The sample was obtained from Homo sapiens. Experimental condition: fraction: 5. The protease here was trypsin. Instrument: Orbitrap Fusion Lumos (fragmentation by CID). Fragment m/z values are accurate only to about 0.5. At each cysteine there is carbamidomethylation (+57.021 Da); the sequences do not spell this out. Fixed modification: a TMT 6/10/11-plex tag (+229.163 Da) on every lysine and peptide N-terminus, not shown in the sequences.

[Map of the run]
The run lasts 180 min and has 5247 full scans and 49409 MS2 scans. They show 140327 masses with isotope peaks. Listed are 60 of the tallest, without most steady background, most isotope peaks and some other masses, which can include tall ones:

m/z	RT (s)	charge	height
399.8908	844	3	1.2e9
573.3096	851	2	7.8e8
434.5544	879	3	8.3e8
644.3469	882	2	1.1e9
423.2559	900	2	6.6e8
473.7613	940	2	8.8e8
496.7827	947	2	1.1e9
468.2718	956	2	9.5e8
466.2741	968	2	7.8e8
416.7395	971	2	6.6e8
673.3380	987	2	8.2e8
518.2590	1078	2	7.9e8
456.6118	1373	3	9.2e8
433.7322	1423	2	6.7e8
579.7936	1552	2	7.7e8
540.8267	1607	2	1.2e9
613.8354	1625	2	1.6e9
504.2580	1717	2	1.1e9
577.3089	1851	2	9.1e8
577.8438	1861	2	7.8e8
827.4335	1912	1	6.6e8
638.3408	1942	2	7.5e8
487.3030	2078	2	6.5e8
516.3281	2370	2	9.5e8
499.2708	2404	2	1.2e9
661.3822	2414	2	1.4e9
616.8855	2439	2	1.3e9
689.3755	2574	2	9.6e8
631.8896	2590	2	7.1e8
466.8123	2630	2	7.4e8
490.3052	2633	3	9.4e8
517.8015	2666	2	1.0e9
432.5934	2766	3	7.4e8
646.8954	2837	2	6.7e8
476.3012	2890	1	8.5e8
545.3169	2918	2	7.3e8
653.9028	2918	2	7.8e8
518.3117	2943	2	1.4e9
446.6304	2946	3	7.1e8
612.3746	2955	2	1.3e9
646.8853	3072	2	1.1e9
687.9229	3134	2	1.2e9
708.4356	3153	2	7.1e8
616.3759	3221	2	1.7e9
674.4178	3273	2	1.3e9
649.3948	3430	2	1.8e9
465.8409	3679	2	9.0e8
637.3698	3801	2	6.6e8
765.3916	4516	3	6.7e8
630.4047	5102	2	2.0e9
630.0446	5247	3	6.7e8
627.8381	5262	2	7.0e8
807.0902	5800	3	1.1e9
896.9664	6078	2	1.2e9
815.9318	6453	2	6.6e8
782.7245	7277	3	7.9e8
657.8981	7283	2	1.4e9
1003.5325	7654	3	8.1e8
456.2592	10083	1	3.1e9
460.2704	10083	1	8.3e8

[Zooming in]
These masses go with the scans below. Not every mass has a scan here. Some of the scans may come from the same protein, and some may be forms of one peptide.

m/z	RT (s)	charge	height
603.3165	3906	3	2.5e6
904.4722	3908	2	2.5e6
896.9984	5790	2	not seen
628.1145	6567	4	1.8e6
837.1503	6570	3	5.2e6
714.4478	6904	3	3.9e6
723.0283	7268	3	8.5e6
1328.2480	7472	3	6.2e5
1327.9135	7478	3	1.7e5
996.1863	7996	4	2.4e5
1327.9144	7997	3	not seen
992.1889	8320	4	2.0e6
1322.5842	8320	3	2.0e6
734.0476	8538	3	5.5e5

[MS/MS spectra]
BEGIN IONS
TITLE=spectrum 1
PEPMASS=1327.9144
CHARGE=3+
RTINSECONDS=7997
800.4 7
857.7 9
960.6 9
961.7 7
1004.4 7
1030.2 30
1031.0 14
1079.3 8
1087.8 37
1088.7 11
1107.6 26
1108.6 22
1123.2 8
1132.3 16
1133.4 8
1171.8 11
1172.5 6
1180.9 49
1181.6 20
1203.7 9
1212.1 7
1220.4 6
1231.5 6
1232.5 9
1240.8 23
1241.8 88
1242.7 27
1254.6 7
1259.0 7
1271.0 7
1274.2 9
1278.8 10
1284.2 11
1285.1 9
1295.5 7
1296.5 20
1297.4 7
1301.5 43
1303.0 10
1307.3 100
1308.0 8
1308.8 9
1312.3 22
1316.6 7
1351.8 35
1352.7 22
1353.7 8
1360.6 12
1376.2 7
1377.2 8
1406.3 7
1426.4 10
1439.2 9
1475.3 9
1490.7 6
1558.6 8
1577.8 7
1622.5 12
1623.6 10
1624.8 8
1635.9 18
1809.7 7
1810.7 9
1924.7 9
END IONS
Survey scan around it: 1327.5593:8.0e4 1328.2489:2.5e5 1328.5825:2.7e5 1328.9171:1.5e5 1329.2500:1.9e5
Ion assignments: 1004.4: y7; 1132.3: y8 +Q; 1231.5: y9 +V; 1360.6: y10 +E; 1622.5: y12 +FD; 1203.7: y19^2; 800.4: b5; 960.6: b6 +C; 1107.6: b7 +F; 1351.8: b9 +PF; 857.7: b12^2 +PQH; 1030.2: b15^2 +TED; 1087.8: b16^2 +D; 1123.2: b17^2 +A; 1180.9: b18^2 +D; 1376.2: b21^2 +FDE; 1307.3: y21-H2O^2; 1558.6: b11-H2O; 1171.8: b18-H2O^2; 1108.6: b7 isotope; 1133.4: y8 isotope; 1352.7: b9 isotope; 1623.6: y12 isotope
Possible sequences:
- LEITNCFPFPQHTEDDADFDEVQYQM(+15.99)EMMR: 0.40
- LEITNCFPFPQHTEDDADFDEVQYQMEM(+15.99)MR: 0.30
- LEITNCFPFPQHTEDDADFDEVQYQMEMM(+15.99)R: 0.30

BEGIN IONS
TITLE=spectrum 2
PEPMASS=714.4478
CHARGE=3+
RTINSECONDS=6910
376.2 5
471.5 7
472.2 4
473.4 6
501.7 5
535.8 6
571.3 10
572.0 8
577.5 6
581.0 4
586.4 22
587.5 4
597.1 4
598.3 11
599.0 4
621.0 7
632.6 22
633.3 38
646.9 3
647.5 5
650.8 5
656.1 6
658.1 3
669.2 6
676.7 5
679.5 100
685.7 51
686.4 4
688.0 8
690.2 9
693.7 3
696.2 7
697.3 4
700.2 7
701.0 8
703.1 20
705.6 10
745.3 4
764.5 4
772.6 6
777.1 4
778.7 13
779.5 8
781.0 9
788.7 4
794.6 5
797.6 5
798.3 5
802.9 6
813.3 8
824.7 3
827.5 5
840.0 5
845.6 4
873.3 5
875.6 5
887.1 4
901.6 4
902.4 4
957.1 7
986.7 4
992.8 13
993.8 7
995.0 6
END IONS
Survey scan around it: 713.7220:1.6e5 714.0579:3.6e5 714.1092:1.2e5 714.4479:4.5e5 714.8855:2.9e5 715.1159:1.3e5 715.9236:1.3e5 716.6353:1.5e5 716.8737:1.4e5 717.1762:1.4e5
Ion assignments: 376.2: y1 +K; 586.4: y3 +PL; 901.6: y5 +EW; 571.3: b6^2; 685.7: b8^2 +VE; 778.7: b9^2 +W; 587.5: y3 isotope
Possible sequences:
- LKLEQAVEWPLK: 0.99

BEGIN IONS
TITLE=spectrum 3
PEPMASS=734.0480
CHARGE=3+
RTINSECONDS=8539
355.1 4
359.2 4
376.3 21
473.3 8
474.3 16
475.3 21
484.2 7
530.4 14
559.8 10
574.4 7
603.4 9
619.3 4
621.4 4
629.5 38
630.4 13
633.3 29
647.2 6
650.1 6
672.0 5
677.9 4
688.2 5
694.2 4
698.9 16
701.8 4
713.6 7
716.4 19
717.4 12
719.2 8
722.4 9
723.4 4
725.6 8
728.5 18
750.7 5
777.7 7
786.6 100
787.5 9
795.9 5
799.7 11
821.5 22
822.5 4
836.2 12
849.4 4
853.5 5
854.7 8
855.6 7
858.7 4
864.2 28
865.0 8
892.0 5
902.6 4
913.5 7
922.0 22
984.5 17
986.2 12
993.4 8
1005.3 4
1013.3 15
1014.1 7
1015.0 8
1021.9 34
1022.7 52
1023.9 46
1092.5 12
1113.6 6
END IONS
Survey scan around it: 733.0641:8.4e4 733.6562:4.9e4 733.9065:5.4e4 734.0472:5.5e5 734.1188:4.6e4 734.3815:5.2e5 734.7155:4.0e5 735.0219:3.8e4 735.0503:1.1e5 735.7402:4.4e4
Ion assignments: 376.3: y1 +K; 473.3: y2 +P; 530.4: y3 +G; 629.5: y4 +V; 993.4: y7 +LND(+21.98); 650.1: y10^2 +ASF; 799.7: y12^2 +LW; 864.2: y13^2 +E; 922.0: y14^2 +D; 474.3: b2 +ED; 603.4: b3 +E; 716.4: b4 +L; 902.6: b5 +W; 786.6: b11^2; 836.2: b12^2 +V; 630.4: y4 isotope; 717.4: b4 isotope
Possible sequences:
- EDELWASFLNDVGPK, carrying a sodium ion in place of a proton (+21.982 Da) at an undetermined site: 0.90

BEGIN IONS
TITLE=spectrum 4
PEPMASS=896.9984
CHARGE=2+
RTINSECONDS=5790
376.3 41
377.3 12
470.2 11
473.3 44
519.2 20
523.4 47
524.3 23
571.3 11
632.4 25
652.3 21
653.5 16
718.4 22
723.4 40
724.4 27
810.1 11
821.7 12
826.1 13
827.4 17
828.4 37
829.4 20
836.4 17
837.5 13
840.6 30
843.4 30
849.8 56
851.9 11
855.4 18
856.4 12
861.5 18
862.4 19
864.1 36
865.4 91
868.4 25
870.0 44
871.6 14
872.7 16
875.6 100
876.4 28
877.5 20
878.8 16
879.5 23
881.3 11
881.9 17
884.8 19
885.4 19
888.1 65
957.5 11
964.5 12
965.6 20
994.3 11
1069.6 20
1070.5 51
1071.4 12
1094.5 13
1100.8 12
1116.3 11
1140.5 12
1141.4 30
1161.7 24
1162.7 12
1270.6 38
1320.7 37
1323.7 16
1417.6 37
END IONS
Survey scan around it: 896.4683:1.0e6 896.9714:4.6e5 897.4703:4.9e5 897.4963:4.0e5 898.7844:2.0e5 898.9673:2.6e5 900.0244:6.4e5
Ion assignments: 376.3: y1 +K; 473.3: y2 +P; 965.6: y6; 1161.7: y8 +PV; 519.2: b2 +CE; 632.4: b3 +L; 828.4: b5 +PV; 1320.7: b9; 1417.6: b10 +P; 861.5: y5-NH3; 888.1: prec-H2O^2; 377.3: y1 isotope; 829.4: b5 isotope; 1162.7: y8 isotope
Possible sequences:
- CELPVSYLEPK: 0.95

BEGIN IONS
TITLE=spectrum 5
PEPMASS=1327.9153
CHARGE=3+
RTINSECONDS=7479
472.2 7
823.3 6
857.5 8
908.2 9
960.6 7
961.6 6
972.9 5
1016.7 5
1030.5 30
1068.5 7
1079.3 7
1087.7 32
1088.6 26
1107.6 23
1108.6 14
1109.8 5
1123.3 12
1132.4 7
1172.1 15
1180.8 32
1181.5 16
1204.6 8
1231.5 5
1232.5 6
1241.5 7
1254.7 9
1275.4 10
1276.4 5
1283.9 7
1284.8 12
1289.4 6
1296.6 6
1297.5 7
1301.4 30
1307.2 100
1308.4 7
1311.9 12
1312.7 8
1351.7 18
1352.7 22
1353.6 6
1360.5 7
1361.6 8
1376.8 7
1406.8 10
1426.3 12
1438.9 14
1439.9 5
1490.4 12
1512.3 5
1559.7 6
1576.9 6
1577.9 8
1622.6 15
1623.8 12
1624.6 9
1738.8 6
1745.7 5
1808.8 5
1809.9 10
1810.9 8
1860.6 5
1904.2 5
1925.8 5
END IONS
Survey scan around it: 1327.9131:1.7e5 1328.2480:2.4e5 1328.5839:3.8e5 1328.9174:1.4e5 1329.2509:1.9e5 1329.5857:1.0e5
Ion assignments: 1132.4: y8; 1231.5: y9 +V; 1360.5: y10 +E; 1622.6: y12 +FD; 1808.8: y14 +AD; 472.2: b2 +LE; 960.6: b6; 1107.6: b7 +F; 1204.6: b8 +P; 1351.7: b9 +F; 1576.9: b11 +PQ; 857.5: b12^2 +H; 908.2: b13^2 +T; 1087.7: b16^2 +EDD; 1123.3: b17^2 +A; 1180.8: b18^2 +D; 1311.9: b20^2 +FD; 1904.2: b29^2; 823.3: y6-H2O; 1307.2: y21-H2O^2; 1559.7: b11-NH3; 1108.6: b7 isotope; 1361.6: y10 isotope
Possible sequences:
- LEITNCFPFPQHTEDDADFDEVQYQM(+15.99)EMMR: 0.35
- LEITNCFPFPQHTEDDADFDEVQYQMEM(+15.99)MR: 0.30
- LEITNCFPFPQHTEDDADFDEVQYQMEMM(+15.99)R: 0.30

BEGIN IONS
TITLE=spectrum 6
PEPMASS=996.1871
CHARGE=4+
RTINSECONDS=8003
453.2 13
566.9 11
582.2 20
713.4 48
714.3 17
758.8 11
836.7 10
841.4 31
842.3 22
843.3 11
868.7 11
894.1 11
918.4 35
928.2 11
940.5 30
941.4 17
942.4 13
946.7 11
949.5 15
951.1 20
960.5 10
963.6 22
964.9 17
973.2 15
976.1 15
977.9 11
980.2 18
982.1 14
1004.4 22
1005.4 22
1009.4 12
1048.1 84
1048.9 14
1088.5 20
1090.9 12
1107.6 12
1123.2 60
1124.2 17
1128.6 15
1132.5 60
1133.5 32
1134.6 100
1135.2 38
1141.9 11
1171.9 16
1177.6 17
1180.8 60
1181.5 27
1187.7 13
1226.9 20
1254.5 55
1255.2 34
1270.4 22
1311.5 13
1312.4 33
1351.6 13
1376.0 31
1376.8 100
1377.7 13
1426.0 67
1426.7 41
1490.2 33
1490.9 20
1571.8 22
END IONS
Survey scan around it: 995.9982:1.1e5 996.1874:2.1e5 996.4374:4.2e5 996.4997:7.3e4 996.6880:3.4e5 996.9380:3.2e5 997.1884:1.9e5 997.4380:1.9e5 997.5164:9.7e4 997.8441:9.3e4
Ion assignments: 453.2: y3 +MM(+15.99)R; 582.2: y4 +E; 713.4: y5 +M; 841.4: y6 +Q; 1004.4: y7 +Y; 1132.5: y8 +Q; 566.9: y8^2; 1135.2: y18^2; 960.5: b6; 1107.6: b7 +F; 1351.6: b9 +PF; 1123.2: b17^2; 1180.8: b18^2 +D; 1254.5: b19^2 +F; 1311.5: b20^2 +D; 1376.0: b21^2 +E; 1426.0: b22^2 +V; 1490.2: b23^2 +Q; 714.3: y5 isotope; 1133.5: y8 isotope
Possible sequences:
- LEITNCFPFPQHTEDDADFDEVQYQMEMM(+15.99)R: 0.50
- LEITNCFPFPQHTEDDADFDEVQYQMEM(+15.99)MR: 0.45

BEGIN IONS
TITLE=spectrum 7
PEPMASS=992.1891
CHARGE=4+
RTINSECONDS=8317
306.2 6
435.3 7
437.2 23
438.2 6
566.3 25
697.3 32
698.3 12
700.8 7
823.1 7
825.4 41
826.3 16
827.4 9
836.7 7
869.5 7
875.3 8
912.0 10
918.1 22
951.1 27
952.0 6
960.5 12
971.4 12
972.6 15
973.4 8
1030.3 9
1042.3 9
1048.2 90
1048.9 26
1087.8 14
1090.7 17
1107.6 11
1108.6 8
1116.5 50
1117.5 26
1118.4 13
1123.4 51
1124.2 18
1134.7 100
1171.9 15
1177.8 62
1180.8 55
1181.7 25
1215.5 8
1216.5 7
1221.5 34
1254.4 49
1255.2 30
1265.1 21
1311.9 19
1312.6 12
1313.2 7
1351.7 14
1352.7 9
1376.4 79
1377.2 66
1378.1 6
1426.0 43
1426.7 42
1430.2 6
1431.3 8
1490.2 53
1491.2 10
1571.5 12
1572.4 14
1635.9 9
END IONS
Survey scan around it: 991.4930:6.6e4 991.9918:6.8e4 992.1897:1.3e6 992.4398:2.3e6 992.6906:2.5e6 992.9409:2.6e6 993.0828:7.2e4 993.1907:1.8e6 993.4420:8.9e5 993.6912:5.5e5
Ion assignments: 306.2: y2 +MR; 437.2: y3 +M; 566.3: y4 +E; 697.3: y5 +M; 825.4: y6 +Q; 1116.5: y8 +QY; 1215.5: y9 +V; 1430.2: y23^2; 960.5: b6; 1107.6: b7 +F; 1351.7: b9 +PF; 972.6: b14^2; 1030.3: b15^2 +D; 1087.8: b16^2 +D; 1123.4: b17^2 +A; 1180.8: b18^2 +D; 1254.4: b19^2 +F; 1311.9: b20^2 +D; 1376.4: b21^2 +E; 1426.0: b22^2 +V; 1571.5: b24^2 +QY; 971.4: y7-NH3; 1090.7: b7-NH3; 438.2: y3 isotope; 698.3: y5 isotope; 826.3: y6 isotope; 1108.6: b7 isotope; 1117.5: y8 isotope; 1216.5: y9 isotope; 1352.7: b9 isotope
Possible sequences:
- LEITNCFPFPQHTEDDADFDEVQYQMEMMR: 0.99

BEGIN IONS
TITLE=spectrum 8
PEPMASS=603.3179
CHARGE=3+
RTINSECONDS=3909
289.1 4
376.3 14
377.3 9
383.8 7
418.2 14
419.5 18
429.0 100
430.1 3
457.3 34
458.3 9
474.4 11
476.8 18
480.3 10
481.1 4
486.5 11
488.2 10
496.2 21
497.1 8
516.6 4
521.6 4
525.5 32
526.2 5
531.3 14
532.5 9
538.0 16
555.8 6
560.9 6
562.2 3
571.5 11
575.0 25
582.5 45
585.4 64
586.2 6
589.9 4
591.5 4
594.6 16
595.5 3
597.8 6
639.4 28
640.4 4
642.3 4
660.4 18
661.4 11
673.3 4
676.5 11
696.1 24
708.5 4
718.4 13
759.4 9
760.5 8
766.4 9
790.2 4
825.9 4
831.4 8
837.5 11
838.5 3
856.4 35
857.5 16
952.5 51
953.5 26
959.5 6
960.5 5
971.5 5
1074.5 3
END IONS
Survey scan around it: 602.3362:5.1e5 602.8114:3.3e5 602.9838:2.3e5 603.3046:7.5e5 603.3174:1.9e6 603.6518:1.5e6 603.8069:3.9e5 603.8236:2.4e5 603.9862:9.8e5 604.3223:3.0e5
Ion assignments: 289.1: y2 +NR; 418.2: y3 +E; 531.3: y4 +I; 660.4: y5 +E; 759.4: y6 +V; 856.4: y7 +P; 429.0: y7^2; 971.5: y8 +D; 486.5: y8^2; 676.5: y12^2; 457.3: b2 +VQ; 766.4: b5 +PPD; 837.5: b6 +A; 952.5: b7 +D; 476.8: b7^2; 525.5: b8^2 +P; 575.0: b9^2 +V; 639.4: b10^2 +E; 696.1: b11^2 +I; 642.3: y5-H2O; 458.3: b2 isotope; 838.5: b6 isotope; 857.5: y7 isotope; 953.5: b7 isotope
Possible sequences:
- VQPPDADPVEIENR: 0.99

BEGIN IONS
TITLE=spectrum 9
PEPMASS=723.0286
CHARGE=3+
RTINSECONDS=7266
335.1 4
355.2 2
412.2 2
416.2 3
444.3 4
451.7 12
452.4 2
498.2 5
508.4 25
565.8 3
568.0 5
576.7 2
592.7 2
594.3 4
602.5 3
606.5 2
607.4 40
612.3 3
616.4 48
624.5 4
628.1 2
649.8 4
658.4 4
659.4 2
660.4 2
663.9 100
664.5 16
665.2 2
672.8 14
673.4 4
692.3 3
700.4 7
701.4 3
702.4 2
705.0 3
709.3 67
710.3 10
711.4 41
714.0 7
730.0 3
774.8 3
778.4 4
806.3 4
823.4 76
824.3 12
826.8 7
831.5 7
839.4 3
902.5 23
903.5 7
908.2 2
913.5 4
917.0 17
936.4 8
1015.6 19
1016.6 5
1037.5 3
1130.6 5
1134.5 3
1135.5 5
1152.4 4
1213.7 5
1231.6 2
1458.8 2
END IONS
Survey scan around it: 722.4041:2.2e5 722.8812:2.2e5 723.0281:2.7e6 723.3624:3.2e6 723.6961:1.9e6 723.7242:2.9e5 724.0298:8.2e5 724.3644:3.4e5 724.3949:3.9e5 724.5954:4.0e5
Ion assignments: 335.1: y2 +CR; 498.2: y3 +Y; 612.3: y4 +N; 709.3: y5 +P; 355.2: y5^2; 823.4: y6 +N; 412.2: y6^2; 936.4: y7 +L; 1037.5: y8 +T; 1152.4: y9 +D; 576.7: y9^2; 700.4: b4; 831.5: b5 +M; 902.5: b6 +A; 451.7: b6^2; 1015.6: b7 +I; 508.4: b7^2; 1130.6: b8 +D; 1231.6: b9 +T; 616.4: b9^2; 672.8: b10^2 +L; 1458.8: b11 +N; 730.0: b11^2; 778.4: b12^2 +P; 917.0: b14^2 +NY; 594.3: y4-H2O; 692.3: y5-NH3; 806.3: y6-NH3; 1134.5: y9-H2O; 1135.5: y9-NH3; 1213.7: b9-H2O; 607.4: b9-H2O^2; 663.9: b10-H2O^2; 701.4: b4 isotope; 710.3: y5 isotope; 824.3: y6 isotope; 903.5: b6 isotope; 1016.6: b7 isotope
Possible sequences:
- VELEMAIDTLNPNYCR: 0.99

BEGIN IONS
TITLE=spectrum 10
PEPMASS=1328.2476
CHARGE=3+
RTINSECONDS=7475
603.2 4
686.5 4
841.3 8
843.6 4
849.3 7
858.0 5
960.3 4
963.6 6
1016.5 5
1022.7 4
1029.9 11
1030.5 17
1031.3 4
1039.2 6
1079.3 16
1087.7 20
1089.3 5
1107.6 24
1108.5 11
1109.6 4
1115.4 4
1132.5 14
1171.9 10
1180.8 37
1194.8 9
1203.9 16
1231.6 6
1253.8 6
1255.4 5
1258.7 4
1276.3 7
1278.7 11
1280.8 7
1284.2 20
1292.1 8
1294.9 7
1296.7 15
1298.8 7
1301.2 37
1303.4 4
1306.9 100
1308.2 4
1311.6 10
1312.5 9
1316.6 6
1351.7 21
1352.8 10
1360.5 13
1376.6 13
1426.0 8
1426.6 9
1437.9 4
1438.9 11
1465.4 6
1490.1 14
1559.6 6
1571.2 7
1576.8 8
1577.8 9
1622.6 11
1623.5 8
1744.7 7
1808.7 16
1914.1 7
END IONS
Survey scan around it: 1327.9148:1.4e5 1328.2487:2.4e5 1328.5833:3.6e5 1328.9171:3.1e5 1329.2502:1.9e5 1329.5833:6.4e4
Ion assignments: 841.3: y6; 1132.5: y8 +QY; 1231.6: y9 +V; 1360.5: y10 +E; 1622.6: y12 +FD; 1808.7: y14 +AD; 1203.9: y19^2; 686.5: b4; 1107.6: b7 +NCF; 1351.7: b9 +PF; 1576.8: b11 +PQ; 1029.9: b15^2; 1087.7: b16^2 +D; 1180.8: b18^2 +AD; 1311.6: b20^2 +FD; 1376.6: b21^2 +E; 1426.0: b22^2 +V; 1490.1: b23^2 +Q; 1571.2: b24^2 +Y; 1115.4: y8-NH3; 1306.9: y21-H2O^2; 1108.5: b7 isotope; 1352.8: b9 isotope; 1577.8: b11 isotope; 1623.5: y12 isotope
Possible sequences:
- LEITNCFPFPQHTEDDADFDEVQYQMEM(+15.99)MR selected as M+1: 0.30
- LEITNCFPFPQHTEDDADFDEVQYQM(+15.99)EMMR selected as M+1: 0.30
- LEITNCFPFPQHTEDDADFDEVQYQMEMM(+15.99)R selected as M+1: 0.30
- anything else: 0.10

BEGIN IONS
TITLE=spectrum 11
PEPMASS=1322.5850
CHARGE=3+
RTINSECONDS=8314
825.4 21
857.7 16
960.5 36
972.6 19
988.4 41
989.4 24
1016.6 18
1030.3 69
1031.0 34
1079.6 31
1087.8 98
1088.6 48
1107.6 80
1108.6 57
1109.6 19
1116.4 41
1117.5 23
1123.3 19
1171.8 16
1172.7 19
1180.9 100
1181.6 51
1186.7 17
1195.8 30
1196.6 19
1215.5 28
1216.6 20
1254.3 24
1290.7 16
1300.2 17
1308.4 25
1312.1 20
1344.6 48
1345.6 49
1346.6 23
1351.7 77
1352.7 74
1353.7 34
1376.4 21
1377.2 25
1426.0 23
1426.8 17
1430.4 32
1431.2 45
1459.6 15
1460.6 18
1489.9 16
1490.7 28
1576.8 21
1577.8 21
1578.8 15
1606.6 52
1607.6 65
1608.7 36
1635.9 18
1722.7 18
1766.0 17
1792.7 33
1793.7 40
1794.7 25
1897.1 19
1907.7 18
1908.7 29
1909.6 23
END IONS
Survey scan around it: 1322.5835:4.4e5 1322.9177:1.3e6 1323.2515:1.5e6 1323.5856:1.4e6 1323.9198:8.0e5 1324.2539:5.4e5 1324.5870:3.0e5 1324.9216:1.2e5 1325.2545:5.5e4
The same neutral mass as scan 7, at another charge and at about the same time. The peaks in common include that scan's b18^2, b19^2, b21^2, b22^2, y6, y8, y9 and y23^2.
Ion assignments: 825.4: y6; 988.4: y7 +Y; 1116.4: y8 +Q; 1215.5: y9 +V; 1344.6: y10 +E; 1459.6: y11 +D; 1606.6: y12 +F; 1792.7: y14 +AD; 1907.7: y15 +D; 1195.8: y19^2; 1308.4: y21^2 +PQ; 1430.4: y23^2 +PF; 960.5: b6; 1107.6: b7 +F; 1351.7: b9 +PF; 1576.8: b11 +PQ; 857.7: b12^2 +H; 972.6: b14^2 +TE; 1030.3: b15^2 +D; 1087.8: b16^2 +D; 1123.3: b17^2 +A; 1180.9: b18^2 +D; 1254.3: b19^2 +F; 1376.4: b21^2 +DE; 1426.0: b22^2 +V; 1489.9: b23^2 +Q; 1171.8: b18-H2O^2; 989.4: y7 isotope; 1108.6: b7 isotope; 1117.5: y8 isotope; 1216.6: y9 isotope; 1345.6: y10 isotope; 1352.7: b9 isotope; 1577.8: b11 isotope; 1793.7: y14 isotope
Possible sequences:
- LEITNCFPFPQHTEDDADFDEVQYQMEMMR: 0.99

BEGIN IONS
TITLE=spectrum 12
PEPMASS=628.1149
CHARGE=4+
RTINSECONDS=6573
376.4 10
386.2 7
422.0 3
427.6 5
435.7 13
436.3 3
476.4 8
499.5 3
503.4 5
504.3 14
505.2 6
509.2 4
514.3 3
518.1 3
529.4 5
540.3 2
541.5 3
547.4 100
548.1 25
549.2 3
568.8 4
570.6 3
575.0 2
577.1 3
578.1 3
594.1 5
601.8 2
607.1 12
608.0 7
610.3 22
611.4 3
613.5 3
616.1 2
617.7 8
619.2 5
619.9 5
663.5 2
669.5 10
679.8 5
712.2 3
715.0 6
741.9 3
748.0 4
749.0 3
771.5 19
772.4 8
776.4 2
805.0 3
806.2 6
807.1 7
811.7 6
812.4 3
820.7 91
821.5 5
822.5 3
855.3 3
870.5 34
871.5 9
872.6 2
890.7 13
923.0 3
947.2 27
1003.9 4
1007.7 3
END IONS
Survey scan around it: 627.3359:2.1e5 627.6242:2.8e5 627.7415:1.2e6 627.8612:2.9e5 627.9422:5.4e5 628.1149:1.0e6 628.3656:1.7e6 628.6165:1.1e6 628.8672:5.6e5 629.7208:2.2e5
Ion assignments: 376.4: y1 +K; 504.3: y2 +Q; 820.7: y12^2; 547.4: y12^3; 771.5: b5; 890.7: b14^2; 947.2: b15^2 +I; 505.2: y2 isotope; 772.4: b5 isotope
Possible sequences:
- EIEIGVPNAQDRLDILQK: 0.99

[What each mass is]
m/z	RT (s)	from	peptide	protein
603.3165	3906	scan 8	VQPPDADPVEIENR	POLR3F
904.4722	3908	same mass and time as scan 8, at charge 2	VQPPDADPVEIENR	POLR3F
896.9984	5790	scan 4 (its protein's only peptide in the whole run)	CELPVSYLEPK	SFXN2 (rests on one peptide)
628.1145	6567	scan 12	EIEIGVPNAQDRLDILQK	AFG2A
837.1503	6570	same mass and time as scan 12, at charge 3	EIEIGVPNAQDRLDILQK	AFG2A
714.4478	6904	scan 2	LKLEQAVEWPLK	AFG2A
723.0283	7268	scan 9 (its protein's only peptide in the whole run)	VELEMAIDTLNPNYCR	POLR3E (rests on one peptide)
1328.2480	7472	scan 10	LEITNCFPFPQHTEDDADFDEVQYQMEM(+15.99)MR selected as M+1 (site uncertain)	EIF3H
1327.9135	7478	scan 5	LEITNCFPFPQHTEDDADFDEVQYQM(+15.99)EMMR (site uncertain)	EIF3H
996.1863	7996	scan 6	LEITNCFPFPQHTEDDADFDEVQYQMEMM(+15.99)R (site uncertain)	EIF3H
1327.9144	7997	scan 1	LEITNCFPFPQHTEDDADFDEVQYQM(+15.99)EMMR (site uncertain)	EIF3H
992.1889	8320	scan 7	LEITNCFPFPQHTEDDADFDEVQYQMEMMR	EIF3H
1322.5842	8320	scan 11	LEITNCFPFPQHTEDDADFDEVQYQMEMMR	EIF3H
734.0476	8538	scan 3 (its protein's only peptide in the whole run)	EDELWASFLNDVGPK + a sodium ion in place of a proton (+21.982 Da) (site open)	CFDP1 (rests on one peptide)

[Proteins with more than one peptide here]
- Scans 2 and 12: 2 peptides of ATPase family gene 2 protein homolog A (AFG2A, Q8NB90). These scans cover residues 518-535 and 637-648 of its 893 residues.